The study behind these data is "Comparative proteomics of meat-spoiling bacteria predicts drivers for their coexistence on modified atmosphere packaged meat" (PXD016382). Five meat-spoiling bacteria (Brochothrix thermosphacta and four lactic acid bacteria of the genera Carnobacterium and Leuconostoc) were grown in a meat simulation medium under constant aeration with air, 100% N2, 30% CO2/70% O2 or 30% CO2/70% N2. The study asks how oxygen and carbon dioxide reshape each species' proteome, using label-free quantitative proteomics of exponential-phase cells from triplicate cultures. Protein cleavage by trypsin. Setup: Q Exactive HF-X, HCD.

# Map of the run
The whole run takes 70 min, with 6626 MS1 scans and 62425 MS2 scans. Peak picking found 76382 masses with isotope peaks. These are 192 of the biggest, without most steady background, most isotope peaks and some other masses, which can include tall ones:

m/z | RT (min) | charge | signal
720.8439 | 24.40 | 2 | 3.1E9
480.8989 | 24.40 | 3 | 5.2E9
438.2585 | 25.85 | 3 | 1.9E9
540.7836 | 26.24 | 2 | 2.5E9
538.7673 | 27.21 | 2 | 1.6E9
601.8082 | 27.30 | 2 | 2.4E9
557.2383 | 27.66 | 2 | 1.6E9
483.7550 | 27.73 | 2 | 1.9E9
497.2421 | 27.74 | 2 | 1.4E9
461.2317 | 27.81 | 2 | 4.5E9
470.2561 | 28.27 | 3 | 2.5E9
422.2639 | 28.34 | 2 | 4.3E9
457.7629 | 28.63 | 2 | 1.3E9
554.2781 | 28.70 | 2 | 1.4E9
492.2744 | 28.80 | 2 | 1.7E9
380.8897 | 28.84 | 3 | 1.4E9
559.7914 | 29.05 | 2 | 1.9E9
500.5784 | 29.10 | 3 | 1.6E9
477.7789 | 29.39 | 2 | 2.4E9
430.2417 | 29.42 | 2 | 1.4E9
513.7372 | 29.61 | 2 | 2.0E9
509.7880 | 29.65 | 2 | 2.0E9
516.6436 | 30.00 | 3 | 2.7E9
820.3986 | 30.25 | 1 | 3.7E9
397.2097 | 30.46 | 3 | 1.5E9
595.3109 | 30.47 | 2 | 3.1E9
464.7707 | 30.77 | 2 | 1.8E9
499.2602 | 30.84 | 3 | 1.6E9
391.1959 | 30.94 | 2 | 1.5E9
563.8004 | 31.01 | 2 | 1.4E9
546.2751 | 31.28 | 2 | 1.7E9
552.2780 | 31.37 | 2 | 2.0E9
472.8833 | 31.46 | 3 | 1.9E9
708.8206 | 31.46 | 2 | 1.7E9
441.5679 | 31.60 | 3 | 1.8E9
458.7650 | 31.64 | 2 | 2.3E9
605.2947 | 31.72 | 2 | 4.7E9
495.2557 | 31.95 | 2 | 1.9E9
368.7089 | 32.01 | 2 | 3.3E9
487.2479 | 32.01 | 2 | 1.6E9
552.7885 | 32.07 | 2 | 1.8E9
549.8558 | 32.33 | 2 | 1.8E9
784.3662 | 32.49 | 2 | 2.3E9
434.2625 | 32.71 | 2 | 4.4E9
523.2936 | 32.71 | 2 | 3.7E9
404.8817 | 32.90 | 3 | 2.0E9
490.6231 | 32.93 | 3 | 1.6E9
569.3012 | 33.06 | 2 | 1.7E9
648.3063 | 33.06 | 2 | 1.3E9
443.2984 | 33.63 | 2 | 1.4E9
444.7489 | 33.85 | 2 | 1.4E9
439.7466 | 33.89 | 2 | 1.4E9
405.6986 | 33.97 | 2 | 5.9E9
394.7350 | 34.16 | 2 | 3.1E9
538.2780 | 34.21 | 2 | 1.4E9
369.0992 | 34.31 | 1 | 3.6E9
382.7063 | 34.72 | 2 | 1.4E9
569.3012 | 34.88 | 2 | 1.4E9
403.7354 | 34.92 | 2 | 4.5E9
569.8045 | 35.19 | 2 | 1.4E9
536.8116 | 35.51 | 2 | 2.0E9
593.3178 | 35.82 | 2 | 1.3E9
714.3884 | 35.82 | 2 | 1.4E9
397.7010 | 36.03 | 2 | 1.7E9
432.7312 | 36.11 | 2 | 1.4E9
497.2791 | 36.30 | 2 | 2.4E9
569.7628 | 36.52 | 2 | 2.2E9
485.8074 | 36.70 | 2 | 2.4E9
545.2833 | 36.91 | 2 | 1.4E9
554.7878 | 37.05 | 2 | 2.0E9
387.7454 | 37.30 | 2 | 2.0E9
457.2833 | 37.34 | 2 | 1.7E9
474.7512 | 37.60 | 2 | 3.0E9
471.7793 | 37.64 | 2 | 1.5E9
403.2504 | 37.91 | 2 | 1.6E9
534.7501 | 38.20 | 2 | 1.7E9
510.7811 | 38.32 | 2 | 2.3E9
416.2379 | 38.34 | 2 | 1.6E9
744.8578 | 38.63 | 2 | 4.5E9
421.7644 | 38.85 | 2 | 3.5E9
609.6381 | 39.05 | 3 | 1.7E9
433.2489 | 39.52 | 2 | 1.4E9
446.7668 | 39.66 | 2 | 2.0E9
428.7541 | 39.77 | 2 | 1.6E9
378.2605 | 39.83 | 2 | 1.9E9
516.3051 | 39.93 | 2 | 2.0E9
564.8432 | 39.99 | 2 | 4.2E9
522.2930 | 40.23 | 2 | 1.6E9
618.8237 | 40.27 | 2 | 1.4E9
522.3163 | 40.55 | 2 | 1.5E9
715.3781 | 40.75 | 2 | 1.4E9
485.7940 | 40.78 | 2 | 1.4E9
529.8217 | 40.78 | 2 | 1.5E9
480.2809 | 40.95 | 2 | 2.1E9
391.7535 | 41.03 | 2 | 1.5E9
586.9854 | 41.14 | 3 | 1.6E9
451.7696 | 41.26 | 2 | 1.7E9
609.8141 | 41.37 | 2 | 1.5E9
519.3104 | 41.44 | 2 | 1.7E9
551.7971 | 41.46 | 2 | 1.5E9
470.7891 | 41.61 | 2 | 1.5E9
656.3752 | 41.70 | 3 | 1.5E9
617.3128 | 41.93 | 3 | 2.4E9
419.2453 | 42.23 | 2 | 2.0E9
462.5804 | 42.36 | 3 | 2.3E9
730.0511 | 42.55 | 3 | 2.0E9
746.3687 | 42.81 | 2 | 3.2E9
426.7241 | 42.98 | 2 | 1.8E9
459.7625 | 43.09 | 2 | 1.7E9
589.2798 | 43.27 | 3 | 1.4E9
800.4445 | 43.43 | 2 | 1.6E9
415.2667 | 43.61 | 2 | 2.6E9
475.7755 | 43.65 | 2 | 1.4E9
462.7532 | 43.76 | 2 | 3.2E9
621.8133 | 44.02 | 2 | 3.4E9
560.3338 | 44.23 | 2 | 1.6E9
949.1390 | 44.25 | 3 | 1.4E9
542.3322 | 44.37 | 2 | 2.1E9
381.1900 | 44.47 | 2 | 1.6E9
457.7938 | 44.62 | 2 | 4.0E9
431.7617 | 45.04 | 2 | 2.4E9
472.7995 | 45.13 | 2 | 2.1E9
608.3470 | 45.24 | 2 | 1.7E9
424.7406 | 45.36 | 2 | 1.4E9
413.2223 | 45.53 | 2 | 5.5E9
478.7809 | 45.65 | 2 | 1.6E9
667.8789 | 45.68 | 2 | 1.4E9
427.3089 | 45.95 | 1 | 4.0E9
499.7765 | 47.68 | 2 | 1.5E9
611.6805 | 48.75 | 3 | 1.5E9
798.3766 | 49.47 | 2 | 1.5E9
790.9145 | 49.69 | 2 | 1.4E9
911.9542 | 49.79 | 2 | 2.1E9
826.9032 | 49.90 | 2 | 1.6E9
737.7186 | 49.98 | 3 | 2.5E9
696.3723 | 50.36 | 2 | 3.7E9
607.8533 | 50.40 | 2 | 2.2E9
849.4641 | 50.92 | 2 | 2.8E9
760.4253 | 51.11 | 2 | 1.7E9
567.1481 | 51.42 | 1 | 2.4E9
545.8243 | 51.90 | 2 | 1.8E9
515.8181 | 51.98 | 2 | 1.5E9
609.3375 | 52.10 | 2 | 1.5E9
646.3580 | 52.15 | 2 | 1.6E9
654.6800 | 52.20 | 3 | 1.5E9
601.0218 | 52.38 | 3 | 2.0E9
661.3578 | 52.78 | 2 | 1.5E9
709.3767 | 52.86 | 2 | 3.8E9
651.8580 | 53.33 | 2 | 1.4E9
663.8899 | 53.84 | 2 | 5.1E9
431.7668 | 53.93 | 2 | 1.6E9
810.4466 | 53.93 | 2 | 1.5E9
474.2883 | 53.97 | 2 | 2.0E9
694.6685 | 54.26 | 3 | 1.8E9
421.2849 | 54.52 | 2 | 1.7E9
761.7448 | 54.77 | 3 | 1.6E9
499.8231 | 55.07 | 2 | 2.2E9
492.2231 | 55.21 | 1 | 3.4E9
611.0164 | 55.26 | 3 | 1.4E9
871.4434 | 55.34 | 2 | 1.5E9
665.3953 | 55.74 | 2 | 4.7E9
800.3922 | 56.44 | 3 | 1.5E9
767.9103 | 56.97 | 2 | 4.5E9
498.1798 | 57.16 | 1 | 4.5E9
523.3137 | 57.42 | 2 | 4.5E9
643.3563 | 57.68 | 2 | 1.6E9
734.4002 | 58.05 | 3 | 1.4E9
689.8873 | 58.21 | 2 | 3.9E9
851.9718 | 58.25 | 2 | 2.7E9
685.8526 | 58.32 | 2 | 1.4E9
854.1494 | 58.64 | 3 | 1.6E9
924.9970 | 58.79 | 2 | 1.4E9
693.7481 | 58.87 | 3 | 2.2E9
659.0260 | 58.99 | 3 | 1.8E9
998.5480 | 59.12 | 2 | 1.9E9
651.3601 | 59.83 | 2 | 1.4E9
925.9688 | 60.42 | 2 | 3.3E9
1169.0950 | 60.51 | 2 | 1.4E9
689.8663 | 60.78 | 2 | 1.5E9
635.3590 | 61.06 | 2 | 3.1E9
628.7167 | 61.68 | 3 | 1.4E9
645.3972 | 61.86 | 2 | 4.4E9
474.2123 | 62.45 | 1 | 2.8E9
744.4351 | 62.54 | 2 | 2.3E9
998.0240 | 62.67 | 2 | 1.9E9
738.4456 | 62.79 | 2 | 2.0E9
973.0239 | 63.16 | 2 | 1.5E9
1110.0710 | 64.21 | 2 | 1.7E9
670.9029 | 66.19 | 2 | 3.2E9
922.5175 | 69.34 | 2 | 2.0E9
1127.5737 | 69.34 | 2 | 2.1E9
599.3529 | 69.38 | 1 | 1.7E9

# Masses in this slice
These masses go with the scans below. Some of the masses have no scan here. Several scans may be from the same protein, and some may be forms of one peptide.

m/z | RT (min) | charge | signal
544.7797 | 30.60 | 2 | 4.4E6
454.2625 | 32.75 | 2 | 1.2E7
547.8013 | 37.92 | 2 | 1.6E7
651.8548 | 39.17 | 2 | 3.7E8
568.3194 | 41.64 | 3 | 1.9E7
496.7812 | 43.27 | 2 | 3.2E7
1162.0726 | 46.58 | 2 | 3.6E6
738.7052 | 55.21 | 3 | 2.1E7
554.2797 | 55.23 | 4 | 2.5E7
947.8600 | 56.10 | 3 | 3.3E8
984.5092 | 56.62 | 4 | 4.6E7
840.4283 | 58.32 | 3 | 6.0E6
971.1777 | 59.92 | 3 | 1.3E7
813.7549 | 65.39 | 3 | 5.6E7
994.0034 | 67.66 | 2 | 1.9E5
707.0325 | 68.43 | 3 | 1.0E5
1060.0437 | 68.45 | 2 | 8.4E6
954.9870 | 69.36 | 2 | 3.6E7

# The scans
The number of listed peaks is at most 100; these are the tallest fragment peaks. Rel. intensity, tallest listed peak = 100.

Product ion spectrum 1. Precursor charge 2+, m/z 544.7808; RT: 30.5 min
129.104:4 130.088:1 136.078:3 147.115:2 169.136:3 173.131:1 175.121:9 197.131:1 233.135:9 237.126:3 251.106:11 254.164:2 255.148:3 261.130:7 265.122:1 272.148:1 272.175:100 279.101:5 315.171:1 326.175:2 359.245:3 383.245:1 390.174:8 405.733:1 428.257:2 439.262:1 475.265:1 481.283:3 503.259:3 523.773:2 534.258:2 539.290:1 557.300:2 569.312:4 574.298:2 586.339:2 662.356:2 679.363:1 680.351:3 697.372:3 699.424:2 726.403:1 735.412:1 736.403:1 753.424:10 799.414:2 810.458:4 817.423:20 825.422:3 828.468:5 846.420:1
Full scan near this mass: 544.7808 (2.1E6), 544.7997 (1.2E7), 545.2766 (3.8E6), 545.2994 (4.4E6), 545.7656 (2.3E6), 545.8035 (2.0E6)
Best candidate: DYLQGEHVK, 90%
Source protein: Nucleotidyltransferase domain-containing protein (RAK27_13070, A0AAW9JY81)
Assigned peaks:
y1 147.115
y3 383.245
y5 569.312
y6 697.372
y7 810.458
y7^2 405.733
b2 279.101
y1-18 129.104
y1-17 130.088
y6-18 679.363
y6-17 680.351
a2 251.106
imm Y 136.078

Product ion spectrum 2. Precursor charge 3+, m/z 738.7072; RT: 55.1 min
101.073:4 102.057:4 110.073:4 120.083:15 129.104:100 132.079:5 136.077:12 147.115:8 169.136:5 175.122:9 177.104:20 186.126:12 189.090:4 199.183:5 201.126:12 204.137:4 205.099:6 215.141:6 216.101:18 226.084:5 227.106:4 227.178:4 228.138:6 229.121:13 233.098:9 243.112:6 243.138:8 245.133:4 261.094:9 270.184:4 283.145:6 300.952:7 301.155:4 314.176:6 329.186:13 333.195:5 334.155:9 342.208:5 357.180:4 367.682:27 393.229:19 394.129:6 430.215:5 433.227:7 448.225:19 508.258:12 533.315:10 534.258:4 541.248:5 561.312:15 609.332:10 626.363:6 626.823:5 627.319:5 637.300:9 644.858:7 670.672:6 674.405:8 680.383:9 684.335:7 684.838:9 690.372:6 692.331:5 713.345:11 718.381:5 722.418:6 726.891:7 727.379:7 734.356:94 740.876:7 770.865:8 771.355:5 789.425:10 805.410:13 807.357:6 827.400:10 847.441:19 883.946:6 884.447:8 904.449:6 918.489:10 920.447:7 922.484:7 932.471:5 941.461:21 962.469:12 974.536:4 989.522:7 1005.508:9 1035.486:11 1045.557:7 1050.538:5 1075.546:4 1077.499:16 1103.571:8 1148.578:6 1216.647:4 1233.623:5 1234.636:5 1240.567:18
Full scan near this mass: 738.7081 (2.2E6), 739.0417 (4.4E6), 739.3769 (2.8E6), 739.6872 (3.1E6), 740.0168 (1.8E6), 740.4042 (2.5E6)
Best candidate: GFKDILDGKYDDLPEDAFR, 99%
Source protein: ATP synthase subunit beta (atpD, A0AAW9JY46)
Assigned peaks:
y1 175.122
y3 393.229
y4 508.258
y5 637.300
y6 734.356
y6^2 367.682
y7 847.441
y8 962.469
y9 1077.499
y10 1240.567
y11^2 684.838
y12^2 713.345
y13^2 770.865
y14^2 827.400
y15^2 883.946
y16^2 941.461
y17^2 1005.508
y17^3 670.672
b2 205.099
b3 333.195
b4 448.225
b5 561.312
b7 789.425
b9 974.536
b11^2 626.823
b12^2 684.335
b13^2 740.876
b4-18 430.215
b4-17^2 216.101
b6-17^2 329.186
b11-18 1234.636
a2 177.104
a5 533.315
int. GK 186.126
int. IL-28 199.183
int. DI-28 201.126
int. PE 227.106
int. IL 227.178
int. DI 229.121
int. DGK 301.155
int. DIL 342.208
int. YDD 394.129
imm E 102.057
imm F 120.083
imm Y 136.077
b11^2 isotope 627.319
y15^2 isotope 884.447

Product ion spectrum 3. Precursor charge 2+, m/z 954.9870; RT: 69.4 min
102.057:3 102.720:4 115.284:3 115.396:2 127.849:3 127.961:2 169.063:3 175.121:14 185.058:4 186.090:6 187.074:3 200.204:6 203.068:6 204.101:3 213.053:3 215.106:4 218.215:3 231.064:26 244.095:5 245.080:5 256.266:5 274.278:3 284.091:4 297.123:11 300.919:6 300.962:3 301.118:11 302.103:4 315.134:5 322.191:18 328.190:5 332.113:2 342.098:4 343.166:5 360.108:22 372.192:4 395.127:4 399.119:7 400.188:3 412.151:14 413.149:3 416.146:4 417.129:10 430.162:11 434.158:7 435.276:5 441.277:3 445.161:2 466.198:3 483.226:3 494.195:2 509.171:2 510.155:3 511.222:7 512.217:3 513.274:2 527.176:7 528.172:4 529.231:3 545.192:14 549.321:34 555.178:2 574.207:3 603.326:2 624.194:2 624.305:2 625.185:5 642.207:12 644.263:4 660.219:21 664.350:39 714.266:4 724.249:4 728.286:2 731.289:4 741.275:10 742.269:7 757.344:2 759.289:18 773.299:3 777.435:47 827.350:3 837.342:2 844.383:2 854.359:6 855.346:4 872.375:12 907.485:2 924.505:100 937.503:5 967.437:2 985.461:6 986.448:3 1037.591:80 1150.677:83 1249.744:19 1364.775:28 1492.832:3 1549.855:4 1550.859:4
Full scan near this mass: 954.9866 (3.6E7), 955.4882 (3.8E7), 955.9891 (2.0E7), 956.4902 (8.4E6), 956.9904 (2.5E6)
Best candidate: DDEGQDVLLFIDNIFR, 99%
Source protein: ATP synthase subunit beta (atpD, A0AAW9JY46)
Assigned peaks:
y1 175.121
y2 322.191
y3 435.276
y4 549.321
y5 664.350
y6 777.435
y7 924.505
y8 1037.591
y9 1150.677
y10 1249.744
y11 1364.775
y12 1492.832
y13 1549.855
b2 231.064
b3 360.108
b4 417.129
b5 545.192
b6 660.219
b7 759.289
b8 872.375
b9 985.461
y7-17 907.485
b2-18 213.053
b3-18 342.098
b4-18 399.119
b5-18 527.176
b6-18 642.207
b7-18 741.275
b7-17 742.269
b8-18 854.359
b8-17 855.346
a2 203.068
a3 332.113
a7 731.289
a8 844.383
int. EG-18 169.063
int. GQ 186.090
int. EG 187.074
int. DV 215.106
int. QD 244.095
int. DE 245.080
int. DEG-18 284.091
int. EGQ-18 297.123
int. GQD 301.118
int. DEG 302.103
int. EGQ 315.134
int. DVL 328.190
int. QDV 343.166
int. GQDV 400.188
int. DEGQ 430.162
int. DVLL 441.277
imm E 102.057
y13 isotope 1550.859

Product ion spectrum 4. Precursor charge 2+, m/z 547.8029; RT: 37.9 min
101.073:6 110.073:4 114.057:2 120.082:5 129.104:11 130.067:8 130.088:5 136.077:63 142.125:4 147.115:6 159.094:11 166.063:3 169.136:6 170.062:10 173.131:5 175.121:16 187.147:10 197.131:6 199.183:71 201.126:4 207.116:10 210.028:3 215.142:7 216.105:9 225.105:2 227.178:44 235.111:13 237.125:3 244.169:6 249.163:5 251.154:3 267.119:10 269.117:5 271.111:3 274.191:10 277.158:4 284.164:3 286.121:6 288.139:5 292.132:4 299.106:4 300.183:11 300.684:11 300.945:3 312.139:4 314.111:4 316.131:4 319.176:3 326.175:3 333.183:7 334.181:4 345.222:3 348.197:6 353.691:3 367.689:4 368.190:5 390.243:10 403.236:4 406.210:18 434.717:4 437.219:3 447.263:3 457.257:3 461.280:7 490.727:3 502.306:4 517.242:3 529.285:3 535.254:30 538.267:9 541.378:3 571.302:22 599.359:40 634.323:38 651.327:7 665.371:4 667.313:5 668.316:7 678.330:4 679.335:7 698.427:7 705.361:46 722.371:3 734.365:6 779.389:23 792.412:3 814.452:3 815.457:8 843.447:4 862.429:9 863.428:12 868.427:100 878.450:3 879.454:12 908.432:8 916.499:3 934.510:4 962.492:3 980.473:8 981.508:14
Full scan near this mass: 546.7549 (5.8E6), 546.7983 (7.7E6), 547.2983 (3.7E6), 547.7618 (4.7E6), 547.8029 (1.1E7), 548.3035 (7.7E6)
Best candidate: ILYAVESGSR, 99%
Source protein: Nucleotidyltransferase domain-containing protein (RAK27_13070, A0AAW9JY81)
Assigned peaks:
y1 175.121
y3 319.176
y4 406.210
y5 535.254
y6 634.323
y7 705.361
y8 868.427
y8^2 434.717
y9 981.508
b2 227.178
b3 390.243
b4 461.280
y5-18 517.242
a2 199.183
int. YA-28 207.116
int. YA 235.111
int. LY-28 249.163
int. LY 277.158
int. YAV 334.181
int. LYA 348.197
int. LYAV 447.263
imm Y 136.077
Probable co-eluting peptide: WEGAGSFNAR, 2+, precursor 547.76. Ions: b2 316.131, y6 651.327, y7 722.371, y8 779.389, y9 908.432

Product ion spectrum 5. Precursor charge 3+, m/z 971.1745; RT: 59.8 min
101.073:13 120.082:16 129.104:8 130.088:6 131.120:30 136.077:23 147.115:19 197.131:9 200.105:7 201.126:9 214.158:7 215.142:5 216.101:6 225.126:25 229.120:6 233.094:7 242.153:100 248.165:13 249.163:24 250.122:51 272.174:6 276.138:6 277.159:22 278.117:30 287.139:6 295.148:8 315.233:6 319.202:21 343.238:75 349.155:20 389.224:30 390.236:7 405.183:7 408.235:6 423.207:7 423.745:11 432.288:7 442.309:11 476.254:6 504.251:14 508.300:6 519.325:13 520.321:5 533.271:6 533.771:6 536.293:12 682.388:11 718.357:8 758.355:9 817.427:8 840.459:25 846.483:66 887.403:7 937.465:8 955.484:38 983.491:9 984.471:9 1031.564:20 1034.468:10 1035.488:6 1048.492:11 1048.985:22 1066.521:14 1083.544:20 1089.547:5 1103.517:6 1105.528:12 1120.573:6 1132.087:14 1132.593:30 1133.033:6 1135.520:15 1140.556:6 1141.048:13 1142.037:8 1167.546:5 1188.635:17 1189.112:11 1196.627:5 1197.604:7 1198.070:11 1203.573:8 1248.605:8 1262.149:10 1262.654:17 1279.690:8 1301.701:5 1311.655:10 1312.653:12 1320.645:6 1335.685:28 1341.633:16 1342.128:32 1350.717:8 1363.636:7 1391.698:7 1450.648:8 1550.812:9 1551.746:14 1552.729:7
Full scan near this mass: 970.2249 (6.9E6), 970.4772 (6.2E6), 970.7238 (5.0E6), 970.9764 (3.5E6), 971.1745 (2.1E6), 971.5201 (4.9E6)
Best candidate: IQFFLSQNFHVAEAFTGQPGSYVPVK, 99%
Source protein: ATP synthase subunit beta (atpD, A0AAW9JY46)
Assigned peaks:
y1 147.115
y3 343.238
y4 442.309
y8 846.483
y8^2 423.745
y10 1031.564
y12 1279.690
y13 1350.717
y15 1550.812
y23^2 1262.149
y24^2 1335.685
b2 242.153
b3 389.224
b4 536.293
b10 1262.654
y1-18 129.104
y1-17 130.088
b2-17 225.126
a2 214.158
a4 508.300
int. TGQ 287.139
int. PGSY 405.183
int. FFL 408.235
int. QFF 423.207
int. FLSQ 476.254
int. PGSYV 504.251
imm Q 101.073
imm F 120.082
imm Y 136.077
Probable co-eluting peptide: YILTSDLTFESFYGER, 2+, precursor 970.99. Ions: b2 277.159, y6 758.355, y7 887.403, y8 1034.468, y9 1135.520, y10 1248.605, y11 1363.636

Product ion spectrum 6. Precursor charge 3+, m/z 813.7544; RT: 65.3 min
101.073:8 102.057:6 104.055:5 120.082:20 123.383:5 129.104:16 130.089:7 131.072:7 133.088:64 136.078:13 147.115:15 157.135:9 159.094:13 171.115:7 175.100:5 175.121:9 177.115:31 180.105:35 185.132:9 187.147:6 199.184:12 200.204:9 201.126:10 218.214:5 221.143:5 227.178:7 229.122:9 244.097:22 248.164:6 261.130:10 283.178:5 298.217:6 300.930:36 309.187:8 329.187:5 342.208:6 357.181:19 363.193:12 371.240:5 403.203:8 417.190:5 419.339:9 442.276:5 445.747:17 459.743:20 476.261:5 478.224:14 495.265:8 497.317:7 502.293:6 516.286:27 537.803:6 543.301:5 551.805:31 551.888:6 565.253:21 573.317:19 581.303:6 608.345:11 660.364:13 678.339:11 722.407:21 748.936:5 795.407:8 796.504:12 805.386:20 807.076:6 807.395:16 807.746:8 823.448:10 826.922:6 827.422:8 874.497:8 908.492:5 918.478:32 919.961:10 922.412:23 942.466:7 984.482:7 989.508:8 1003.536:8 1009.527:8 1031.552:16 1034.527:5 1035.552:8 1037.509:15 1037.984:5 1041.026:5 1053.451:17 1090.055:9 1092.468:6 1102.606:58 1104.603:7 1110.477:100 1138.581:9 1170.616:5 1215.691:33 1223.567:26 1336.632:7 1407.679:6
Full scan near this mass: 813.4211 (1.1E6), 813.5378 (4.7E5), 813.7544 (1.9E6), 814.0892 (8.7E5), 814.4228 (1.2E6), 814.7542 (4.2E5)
Best candidate: YRELQDIIAILGMDELSDSEK at M+1, 99%
Source protein: ATP synthase subunit beta (atpD, A0AAW9JY46)
Assigned peaks:
y1 147.115
y3 363.193
y4 478.224
y5 565.253
y6 678.339
y7 807.395
y8 922.412
y9 1053.451
y10 1110.477
y11 1223.567
y12 1336.632
y13 1407.679
b6 805.386
b6^2 403.203
b7 918.478
b7^2 459.743
b8 1031.552
b8^2 516.286
b9 1102.606
b9^2 551.805
b10 1215.691
b10^2 608.345
y1-18 129.104
y1-17 130.089
y10-18 1092.468
b9-17^2 543.301
parent-17^3 807.746
int. IA-28 157.135
int. LG 171.115
int. IA 185.132
int. II-28 199.184
int. LS 201.126
int. II 227.178
int. DI 229.122
int. QD 244.097
int. IIA 298.217
int. DII 342.208
int. LQD 357.181
imm Q 101.073
imm E 102.057
imm M 104.055
imm Y 136.078

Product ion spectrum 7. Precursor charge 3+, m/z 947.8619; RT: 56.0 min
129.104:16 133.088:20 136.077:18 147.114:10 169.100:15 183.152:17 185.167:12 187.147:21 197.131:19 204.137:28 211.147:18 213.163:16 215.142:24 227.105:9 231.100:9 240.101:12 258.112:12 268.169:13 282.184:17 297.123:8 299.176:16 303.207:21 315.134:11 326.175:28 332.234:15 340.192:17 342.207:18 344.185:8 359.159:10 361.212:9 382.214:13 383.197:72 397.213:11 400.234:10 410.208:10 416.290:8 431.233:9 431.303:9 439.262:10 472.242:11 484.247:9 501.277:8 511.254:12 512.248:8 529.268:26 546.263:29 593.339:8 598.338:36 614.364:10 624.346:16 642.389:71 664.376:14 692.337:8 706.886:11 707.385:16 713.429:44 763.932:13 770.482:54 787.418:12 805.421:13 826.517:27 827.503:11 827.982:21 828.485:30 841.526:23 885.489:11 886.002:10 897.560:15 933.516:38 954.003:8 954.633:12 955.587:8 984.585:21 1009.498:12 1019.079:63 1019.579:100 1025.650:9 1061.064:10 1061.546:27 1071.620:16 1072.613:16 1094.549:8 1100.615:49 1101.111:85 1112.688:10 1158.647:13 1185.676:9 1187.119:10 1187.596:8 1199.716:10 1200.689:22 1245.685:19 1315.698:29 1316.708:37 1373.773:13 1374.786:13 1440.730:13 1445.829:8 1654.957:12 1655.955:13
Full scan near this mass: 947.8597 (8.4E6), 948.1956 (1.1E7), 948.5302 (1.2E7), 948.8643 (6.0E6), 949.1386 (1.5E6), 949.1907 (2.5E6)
Best candidate: KLTEQGIYPAVDPLASSSSALAPEIVGK, 99%
Source protein: ATP synthase subunit beta (atpD, A0AAW9JY46)
Assigned peaks:
y1 147.114
y2 204.137
y3 303.207
y4 416.290
y6 642.389
y7 713.429
y8 826.517
y9 897.560
y10 984.585
y11 1071.620
y12 1158.647
y13 1245.685
y14 1316.708
y16^2 763.932
b8 933.516
b11 1200.689
b12 1315.698
b13^2 706.886
y1-18 129.104
int. PAV 268.169
int. PLA 282.184
int. EQG-18 297.123
int. QGI 299.176
int. EQG 315.134
int. DPL 326.175
int. PEI 340.192
int. EIV 342.207
int. LTE 344.185
int. TEQ 359.159
int. PAVD 383.197
int. DPLA 397.213
int. GIYP 431.233
int. PEIV 439.262
int. LTEQ 472.242
int. PAVDPL 593.339
imm Y 136.077
b13^2 isotope 707.385

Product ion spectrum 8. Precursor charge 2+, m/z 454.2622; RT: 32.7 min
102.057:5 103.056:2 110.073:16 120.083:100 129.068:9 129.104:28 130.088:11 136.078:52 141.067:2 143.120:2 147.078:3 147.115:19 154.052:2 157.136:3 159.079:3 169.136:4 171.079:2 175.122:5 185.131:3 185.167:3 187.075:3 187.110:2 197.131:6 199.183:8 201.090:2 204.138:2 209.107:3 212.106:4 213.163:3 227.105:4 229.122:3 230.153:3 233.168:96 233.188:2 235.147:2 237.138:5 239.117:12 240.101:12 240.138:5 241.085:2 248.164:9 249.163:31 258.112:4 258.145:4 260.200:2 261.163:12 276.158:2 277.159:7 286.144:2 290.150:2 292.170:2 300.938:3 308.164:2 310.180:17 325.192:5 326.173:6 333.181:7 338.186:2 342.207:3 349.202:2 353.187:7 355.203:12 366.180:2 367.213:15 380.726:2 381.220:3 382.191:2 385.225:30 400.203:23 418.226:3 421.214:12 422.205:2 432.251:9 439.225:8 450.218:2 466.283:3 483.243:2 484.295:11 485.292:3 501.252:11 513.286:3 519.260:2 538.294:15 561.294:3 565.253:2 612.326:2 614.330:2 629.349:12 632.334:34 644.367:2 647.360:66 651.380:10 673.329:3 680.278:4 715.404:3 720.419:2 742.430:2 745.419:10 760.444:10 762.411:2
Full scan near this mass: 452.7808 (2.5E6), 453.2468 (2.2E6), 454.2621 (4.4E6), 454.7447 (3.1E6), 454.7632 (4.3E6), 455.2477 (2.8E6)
Best candidate: FIYVHTK, 99%
Source protein: Nucleotidyltransferase domain-containing protein (RAK27_13070, A0AAW9JY81)
Assigned peaks:
y1 147.115
y2 248.164
y3 385.225
y4 484.295
y5 647.360
y6 760.444
y6^2 380.726
b2 261.163
y1-18 129.104
y1-17 130.088
y2-18 230.153
y3-18 367.213
y4-18 466.283
y5-18 629.349
y6-18 742.430
a2 233.168
int. VH 237.138
int. HT 239.117
int. VHT 338.186
int. YVH 400.203
int. YVHT 501.252
int. IYVH 513.286
imm H 110.073
imm F 120.083
imm Y 136.078
Probable co-eluting peptide: YLAEVGEK, 2+, precursor 454.75. Ions: y2 276.158, b2 277.159, y3 333.181, y4 432.251, y5 561.294, y6 632.334, y7 745.419

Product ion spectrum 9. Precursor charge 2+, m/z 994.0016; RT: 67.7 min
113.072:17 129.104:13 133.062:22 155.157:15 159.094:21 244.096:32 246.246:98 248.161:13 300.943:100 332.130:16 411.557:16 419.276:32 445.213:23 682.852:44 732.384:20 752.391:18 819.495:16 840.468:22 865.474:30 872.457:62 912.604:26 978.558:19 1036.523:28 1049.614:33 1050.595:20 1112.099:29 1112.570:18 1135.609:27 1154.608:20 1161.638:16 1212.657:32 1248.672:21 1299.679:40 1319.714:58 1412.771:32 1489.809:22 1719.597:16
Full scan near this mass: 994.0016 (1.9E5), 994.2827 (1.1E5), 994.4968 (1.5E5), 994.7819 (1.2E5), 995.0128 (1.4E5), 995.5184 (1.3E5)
Best candidate: DQPSM[+15.9949]LSYALLDELFTK, 99%
Source protein: Nucleotidyltransferase domain-containing protein (RAK27_13070, A0AAW9JY81)
Assigned peaks:
y2 248.161
y6 752.391
y7 865.474
y8 978.558
y9 1049.614
y10 1212.657
y11 1299.679
y12 1412.771
y15^2 872.457
b2 244.096
y1-18 129.104
int. PSM[+15.9949] 332.130
int. PSM[+15.9949]L 445.213

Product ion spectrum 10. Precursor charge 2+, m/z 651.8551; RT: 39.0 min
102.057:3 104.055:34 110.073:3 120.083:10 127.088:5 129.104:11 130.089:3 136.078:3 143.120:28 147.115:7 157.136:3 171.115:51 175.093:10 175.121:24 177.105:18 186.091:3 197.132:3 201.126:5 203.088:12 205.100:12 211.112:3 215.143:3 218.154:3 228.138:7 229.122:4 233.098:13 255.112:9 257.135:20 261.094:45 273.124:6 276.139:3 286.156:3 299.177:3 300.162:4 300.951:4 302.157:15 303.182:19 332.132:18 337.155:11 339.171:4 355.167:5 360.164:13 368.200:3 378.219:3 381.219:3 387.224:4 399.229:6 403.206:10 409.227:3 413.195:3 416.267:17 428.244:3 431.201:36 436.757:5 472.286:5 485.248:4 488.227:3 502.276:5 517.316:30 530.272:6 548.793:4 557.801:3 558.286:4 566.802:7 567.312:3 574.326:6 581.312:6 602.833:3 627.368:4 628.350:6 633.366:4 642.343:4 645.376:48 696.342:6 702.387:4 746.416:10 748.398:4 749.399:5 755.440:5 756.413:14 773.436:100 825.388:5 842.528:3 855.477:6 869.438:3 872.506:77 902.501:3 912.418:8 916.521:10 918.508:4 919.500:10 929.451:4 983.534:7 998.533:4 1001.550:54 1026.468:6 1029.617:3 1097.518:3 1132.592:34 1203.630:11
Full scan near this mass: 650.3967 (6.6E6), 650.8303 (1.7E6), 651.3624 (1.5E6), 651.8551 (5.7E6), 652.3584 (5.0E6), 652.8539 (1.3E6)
Best candidate: VAMEVQQTLQR, 99%
Source protein: ATP synthase subunit beta (atpD, A0AAW9JY46)
Assigned peaks:
y1 175.121
y2 303.182
y3 416.267
y4 517.316
y5 645.376
y6 773.436
y6^2 387.224
y7 872.506
y7^2 436.757
y8 1001.550
y9 1132.592
y9^2 566.802
y10 1203.630
b2 171.115
b3 302.157
b4 431.201
b5 530.272
y2-17 286.156
y5-18 627.368
y5-17 628.350
y6-17 756.413
y6-18^2 378.219
y7-17 855.477
y7-17^2 428.244
y8-18 983.534
y9-17^2 558.286
b4-18 413.195
b8-18 869.438
a2 143.120
a4 403.206
a5 502.276
int. AM-28 175.093
int. TL-18 197.132
int. EV-28 201.126
int. AM 203.088
int. EV-18 211.112
int. TL 215.143
int. VQ 228.138
int. EV 229.122
int. ME-28 233.098
int. ME 261.094
int. AME 332.132
int. MEV 360.164
int. MEVQ 488.227
imm E 102.057
imm M 104.055
Probable co-eluting peptide: GFANSEDTAFSR, 2+, precursor 651.30. Ions: b2 205.100, b3 276.139, y3 409.227, y5 581.312, y6 696.342, y7 825.388, y8 912.418, y9 1026.468

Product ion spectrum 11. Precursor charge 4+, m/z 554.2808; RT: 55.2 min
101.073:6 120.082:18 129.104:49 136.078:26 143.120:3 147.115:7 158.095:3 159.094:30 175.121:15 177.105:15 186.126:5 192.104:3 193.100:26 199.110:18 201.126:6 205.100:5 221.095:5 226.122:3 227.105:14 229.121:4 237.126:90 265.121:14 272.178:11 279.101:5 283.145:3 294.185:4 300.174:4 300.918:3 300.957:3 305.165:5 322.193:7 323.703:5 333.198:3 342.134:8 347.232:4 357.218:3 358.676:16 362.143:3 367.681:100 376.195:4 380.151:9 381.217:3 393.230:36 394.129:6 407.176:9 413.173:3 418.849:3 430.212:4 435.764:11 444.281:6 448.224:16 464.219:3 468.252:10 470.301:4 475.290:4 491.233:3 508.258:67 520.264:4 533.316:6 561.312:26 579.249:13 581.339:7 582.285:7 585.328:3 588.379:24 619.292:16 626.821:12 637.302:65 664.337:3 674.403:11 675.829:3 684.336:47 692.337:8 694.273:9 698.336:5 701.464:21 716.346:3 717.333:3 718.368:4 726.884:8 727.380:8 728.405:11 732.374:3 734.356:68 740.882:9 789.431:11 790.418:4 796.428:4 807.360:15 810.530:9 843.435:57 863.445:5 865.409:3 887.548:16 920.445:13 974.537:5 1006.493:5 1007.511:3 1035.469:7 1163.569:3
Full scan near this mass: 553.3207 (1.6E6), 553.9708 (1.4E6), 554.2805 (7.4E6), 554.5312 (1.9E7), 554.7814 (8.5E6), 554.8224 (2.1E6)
Same neutral mass as scan 2, in a different charge state and at about the same time. Recurring here: that scan's b12^2, b13^2, y1, y3, y4, y5, y6 and y6^2.
Best candidate: GFKDILDGKYDDLPEDAFR, 99%
Source protein: ATP synthase subunit beta (atpD, A0AAW9JY46)
Assigned peaks:
y1 175.121
y2 322.193
y3 393.230
y4 508.258
y5 637.302
y6 734.356
y6^2 367.681
b2 205.100
b3 333.198
b4 448.224
b5 561.312
b7 789.431
b9 974.537
b11^2 626.821
b12^2 684.336
b13^2 740.882
y1-17 158.095
y2-17 305.165
y4-17 491.233
y5-18 619.292
y6-18 716.346
y6-17 717.333
y6-18^2 358.676
y11-18^2 675.829
b4-18 430.212
a2 177.105
a5 533.316
int. GK 186.126
int. PE-28 199.110
int. DI-28 201.126
int. PE 227.105
int. DI 229.121
int. YD 279.101
int. PED 342.134
int. KDI 357.218
int. YDD 394.129
int. PEDA 413.173
int. DGKY 464.219
int. KDIL 470.301
imm F 120.082
imm Y 136.078

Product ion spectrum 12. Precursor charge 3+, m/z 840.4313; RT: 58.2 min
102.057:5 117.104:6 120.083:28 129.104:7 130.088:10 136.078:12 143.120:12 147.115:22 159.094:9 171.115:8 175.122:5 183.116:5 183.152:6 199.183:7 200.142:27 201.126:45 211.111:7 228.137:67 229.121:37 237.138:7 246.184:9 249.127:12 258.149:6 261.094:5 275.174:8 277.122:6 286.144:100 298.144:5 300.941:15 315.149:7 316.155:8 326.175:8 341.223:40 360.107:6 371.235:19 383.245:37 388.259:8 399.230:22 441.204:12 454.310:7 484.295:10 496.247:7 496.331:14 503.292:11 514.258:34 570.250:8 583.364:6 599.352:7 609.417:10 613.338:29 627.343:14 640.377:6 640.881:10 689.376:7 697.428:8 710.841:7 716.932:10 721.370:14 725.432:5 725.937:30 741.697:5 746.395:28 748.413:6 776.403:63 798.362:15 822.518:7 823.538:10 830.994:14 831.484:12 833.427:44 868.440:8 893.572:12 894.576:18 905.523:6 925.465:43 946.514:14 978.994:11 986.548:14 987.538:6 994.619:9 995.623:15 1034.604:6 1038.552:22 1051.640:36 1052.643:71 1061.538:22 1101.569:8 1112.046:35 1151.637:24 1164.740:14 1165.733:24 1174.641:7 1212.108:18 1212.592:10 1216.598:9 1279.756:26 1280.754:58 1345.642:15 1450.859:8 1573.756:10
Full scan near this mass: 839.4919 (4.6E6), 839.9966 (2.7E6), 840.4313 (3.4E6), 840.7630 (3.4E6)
Best candidate: RDVIEYPIDDELDISGWDLQK, 90%
Source protein: Nucleotidyltransferase domain-containing protein (RAK27_13070, A0AAW9JY81)
Assigned peaks:
y1 147.115
y2 275.174
y3 388.259
y4 503.292
y5 689.376
y6 746.395
y7 833.427
y8 946.514
y9 1061.538
b4 484.295
b5 613.338
b6 776.403
b8 986.548
b9 1101.569
b10 1216.598
b11 1345.642
b13 1573.756
y1-18 129.104
y1-17 130.088
y2-17 258.149
y3-17 371.235
a6 748.413
int. DIS-18 298.144
int. DIS 316.155
int. PID 326.175
int. DDE 360.107
int. PIDD 441.204
int. PIDDE 570.250
imm E 102.057
imm Y 136.078
imm W 159.094
Probable co-eluting peptide: DIGIDLGTANVLIHVK, 2+, precursor 839.49. Ions: b2 229.121, y2 246.184, b3 286.144, y3 383.245, b4 399.230, y4 496.331, b5 514.258, y5 609.417, b6 627.343, y8 893.572, y9 994.619, y10 1051.640, y12 1279.756

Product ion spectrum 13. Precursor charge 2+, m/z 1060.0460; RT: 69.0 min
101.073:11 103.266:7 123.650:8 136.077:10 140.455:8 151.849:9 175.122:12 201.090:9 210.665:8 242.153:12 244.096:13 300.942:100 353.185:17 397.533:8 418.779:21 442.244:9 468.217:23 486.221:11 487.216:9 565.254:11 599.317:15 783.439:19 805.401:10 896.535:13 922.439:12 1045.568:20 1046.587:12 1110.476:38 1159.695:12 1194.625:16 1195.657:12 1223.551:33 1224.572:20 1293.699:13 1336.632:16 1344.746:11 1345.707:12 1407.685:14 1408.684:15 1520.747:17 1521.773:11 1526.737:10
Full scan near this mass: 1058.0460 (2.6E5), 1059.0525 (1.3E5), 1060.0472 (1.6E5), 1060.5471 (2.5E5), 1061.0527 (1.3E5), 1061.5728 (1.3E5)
Best candidate: ELQDIIAILGMDELSDSEK, 90%
Source protein: ATP synthase subunit beta (atpD, A0AAW9JY46)
Assigned peaks:
y5 565.254
y10 1110.476
y11 1223.551
y12 1336.632
y13 1407.685
y14 1520.747
b4 486.221
b5 599.317
b7 783.439
b3-18 353.185
b4-18 468.217
imm Q 101.073
y13 isotope 1408.684

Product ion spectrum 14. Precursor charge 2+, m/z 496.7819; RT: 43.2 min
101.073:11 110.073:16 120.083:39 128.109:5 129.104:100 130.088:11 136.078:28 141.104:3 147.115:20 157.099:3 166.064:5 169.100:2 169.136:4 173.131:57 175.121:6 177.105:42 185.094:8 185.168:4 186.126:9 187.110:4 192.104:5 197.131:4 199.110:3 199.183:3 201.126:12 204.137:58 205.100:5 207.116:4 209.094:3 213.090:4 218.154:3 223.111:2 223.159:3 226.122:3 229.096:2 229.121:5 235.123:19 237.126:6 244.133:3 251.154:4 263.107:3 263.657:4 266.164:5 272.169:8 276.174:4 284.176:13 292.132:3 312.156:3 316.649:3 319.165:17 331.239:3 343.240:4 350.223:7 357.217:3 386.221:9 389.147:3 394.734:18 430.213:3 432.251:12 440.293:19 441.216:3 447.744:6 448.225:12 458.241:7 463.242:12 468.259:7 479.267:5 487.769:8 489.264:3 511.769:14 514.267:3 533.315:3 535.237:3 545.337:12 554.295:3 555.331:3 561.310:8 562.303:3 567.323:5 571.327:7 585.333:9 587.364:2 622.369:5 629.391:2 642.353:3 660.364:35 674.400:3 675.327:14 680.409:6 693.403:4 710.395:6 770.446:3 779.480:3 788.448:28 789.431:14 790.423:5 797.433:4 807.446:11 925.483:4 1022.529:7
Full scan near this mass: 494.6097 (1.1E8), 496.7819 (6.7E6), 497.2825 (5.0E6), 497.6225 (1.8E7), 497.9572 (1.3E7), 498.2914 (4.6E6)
Compared with scan 11, this peptide measures about 1221.54 Da lighter. Shared peaks include that scan's b2, b4, b5 and b7.
Best candidate: GFKDILDGK, 99%
Source protein: ATP synthase subunit beta (atpD, A0AAW9JY46)
Assigned peaks:
y1 147.115
y2 204.137
y3 319.165
y4 432.251
y5 545.337
y6 660.364
y7^2 394.734
b2 205.100
b4 448.225
b5 561.310
b6 674.400
b7 789.431
y1-18 129.104
y1-17 130.088
y2-18 186.126
y2-17 187.110
y6-18 642.353
y7-18 770.446
y7-17^2 386.221
b4-18 430.213
a2 177.105
a5 533.315
int. KDI 357.217
imm F 120.083

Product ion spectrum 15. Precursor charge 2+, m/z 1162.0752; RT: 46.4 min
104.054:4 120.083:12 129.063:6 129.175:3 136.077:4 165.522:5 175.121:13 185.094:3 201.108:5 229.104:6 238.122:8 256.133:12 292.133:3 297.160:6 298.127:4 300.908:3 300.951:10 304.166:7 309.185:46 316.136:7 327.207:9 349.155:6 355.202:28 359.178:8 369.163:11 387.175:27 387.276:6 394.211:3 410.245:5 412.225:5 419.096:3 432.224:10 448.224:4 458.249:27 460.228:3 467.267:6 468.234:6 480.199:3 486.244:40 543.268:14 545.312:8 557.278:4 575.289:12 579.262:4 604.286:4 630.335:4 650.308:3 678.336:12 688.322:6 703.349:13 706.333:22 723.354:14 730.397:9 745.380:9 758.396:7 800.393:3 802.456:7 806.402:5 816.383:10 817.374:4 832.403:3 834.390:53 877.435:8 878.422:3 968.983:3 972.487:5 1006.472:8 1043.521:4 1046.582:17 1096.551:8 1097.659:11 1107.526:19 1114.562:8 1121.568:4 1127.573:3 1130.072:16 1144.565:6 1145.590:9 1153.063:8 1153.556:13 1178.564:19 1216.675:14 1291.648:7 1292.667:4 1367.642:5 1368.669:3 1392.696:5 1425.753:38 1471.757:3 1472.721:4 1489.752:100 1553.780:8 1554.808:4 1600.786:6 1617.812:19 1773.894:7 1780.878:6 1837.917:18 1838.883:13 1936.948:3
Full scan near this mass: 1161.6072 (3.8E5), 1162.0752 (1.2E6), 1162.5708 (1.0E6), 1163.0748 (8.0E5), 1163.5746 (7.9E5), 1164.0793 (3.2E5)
Best candidate: MPSAVGYQPTLATEM[+15.9949]GQLQER, 99%
Source protein: ATP synthase subunit beta (atpD, A0AAW9JY46)
Assigned peaks:
y1 175.121
y2 304.166
y3 432.224
y4 545.312
y6 730.397
y7 877.435
y8 1006.472
y9 1107.526
y10 1178.564
y11 1291.648
y12 1392.696
y13 1489.752
y13^2 745.380
y14 1617.812
y15 1780.878
y17^2 968.983
y20^2 1096.551
b2 229.104
b3 316.136
b4 387.175
b5 486.244
b6 543.268
b7 706.333
b8 834.390
b11 1145.590
y9-64 1043.521
y10-64 1114.562
y13-64 1425.753
y13-17 1472.721
y14-17 1600.786
y16-64 1773.894
b3-18 298.127
b4-18 369.163
b5-18 468.234
b7-18 688.322
b8-18 816.383
b11-18 1127.573
a2 201.108
a4 359.178
a5 458.249
a7 678.336
a8 806.402
parent-64^2 1130.072
parent-18^2 1153.063
parent-17^2 1153.556
int. PS 185.094
int. PSA-18 238.122
int. PSA 256.133
int. YQ 292.133
int. GYQ 349.155
int. PSAV 355.202
int. PSAVG 412.225
int. VGYQ 448.224
int. PSAVGY 575.289
imm M 104.054
imm Y 136.077

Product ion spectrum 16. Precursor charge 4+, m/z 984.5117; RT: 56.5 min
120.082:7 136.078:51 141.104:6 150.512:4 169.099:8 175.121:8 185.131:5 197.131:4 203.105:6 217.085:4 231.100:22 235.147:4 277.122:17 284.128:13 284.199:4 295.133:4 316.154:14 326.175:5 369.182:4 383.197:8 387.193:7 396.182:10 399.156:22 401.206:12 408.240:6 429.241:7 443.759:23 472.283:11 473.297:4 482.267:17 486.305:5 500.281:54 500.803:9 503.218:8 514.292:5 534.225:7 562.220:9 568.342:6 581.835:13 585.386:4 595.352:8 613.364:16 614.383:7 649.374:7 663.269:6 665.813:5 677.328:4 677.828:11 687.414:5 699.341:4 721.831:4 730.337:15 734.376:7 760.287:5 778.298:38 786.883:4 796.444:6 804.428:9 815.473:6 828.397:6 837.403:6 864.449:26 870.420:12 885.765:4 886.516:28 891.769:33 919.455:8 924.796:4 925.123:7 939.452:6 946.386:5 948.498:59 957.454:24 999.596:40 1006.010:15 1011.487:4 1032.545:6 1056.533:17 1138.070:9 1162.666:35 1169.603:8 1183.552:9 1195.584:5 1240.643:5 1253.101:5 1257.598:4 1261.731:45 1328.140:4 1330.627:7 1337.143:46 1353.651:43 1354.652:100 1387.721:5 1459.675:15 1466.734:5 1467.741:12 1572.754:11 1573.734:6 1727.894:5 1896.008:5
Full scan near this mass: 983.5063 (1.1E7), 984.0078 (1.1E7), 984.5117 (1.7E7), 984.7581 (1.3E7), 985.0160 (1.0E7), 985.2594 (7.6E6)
Best candidate: KGSITSIQAIYVPADDYTDPAPATAFAHLDATTNLER at M+1, 99%
Source protein: ATP synthase subunit beta (atpD, A0AAW9JY46)
Assigned peaks:
y1 175.121
y7 804.428
y8 919.455
y9 1032.545
y10 1169.603
y11 1240.643
y12 1387.721
y16 1727.894
y16^2 864.449
y18^2 948.498
y19^2 1006.010
y20^2 1056.533
y21^2 1138.070
y22^2 1195.584
y23^2 1253.101
y25^2 1337.143
y25^3 891.769
y26^3 924.796
b7 687.414
b8 815.473
b8^2 408.240
b9 886.516
b9^2 443.759
b10 999.596
b11 1162.666
b11^2 581.835
b12 1261.731
y25-18^2 1328.140
b2-17 169.099
b5-18^2 235.147
int. AI 185.131
int. VP 197.131
int. TT 203.105
int. TD 217.085
int. PAD 284.128
int. VPAD 383.197
int. PADD 399.156
int. LDAT 401.206
int. PADDY 562.220
int. PADDYT 663.269
imm F 120.082
imm Y 136.078
y26^3 isotope 925.123

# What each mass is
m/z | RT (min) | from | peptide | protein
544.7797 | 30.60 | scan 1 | DYLQGEHVK | Nucleotidyltransferase domain-containing protein (A0AAW9JY81)
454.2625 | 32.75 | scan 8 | FIYVHTK | Nucleotidyltransferase domain-containing protein (A0AAW9JY81)
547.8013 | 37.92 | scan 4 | ILYAVESGSR | Nucleotidyltransferase domain-containing protein (A0AAW9JY81)
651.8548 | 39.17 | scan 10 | VAMEVQQTLQR | atpD
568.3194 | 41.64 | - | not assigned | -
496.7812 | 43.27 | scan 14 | GFKDILDGK | atpD
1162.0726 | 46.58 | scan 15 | MPSAVGYQPTLATEM[+15.9949]GQLQER | atpD
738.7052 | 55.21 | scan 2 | GFKDILDGKYDDLPEDAFR | atpD
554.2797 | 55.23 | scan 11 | GFKDILDGKYDDLPEDAFR | atpD
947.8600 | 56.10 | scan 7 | KLTEQGIYPAVDPLASSSSALAPEIVGK | atpD
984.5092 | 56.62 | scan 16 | KGSITSIQAIYVPADDYTDPAPATAFAHLDATTNLER at M+1 | atpD
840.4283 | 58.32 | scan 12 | RDVIEYPIDDELDISGWDLQK | Nucleotidyltransferase domain-containing protein (A0AAW9JY81)
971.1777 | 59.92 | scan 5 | IQFFLSQNFHVAEAFTGQPGSYVPVK | atpD
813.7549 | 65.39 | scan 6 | YRELQDIIAILGMDELSDSEK at M+1 | atpD
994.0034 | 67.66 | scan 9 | DQPSM[+15.9949]LSYALLDELFTK | Nucleotidyltransferase domain-containing protein (A0AAW9JY81)
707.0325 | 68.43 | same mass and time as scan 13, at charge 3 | ELQDIIAILGMDELSDSEK | atpD
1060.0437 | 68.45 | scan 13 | ELQDIIAILGMDELSDSEK | atpD
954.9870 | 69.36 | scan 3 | DDEGQDVLLFIDNIFR | atpD

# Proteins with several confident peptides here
- Scans 1, 4, 8, 9 and 12: 5 peptides of Nucleotidyltransferase domain-containing protein (RAK27_13070, A0AAW9JY81). These scans cover residues 24-33, 48-54, 64-84, 143-151 and 238-254 of its 257 residues.
- Scans 2, 3, 5, 6, 7, 10, 11, 13, 14, 15 and 16: 10 peptides of ATP synthase subunit beta (atpD, A0AAW9JY46). These scans cover residues 245-260, 275-295, 301-365, 370-401, 410-435 and 440-458 of its 475 residues.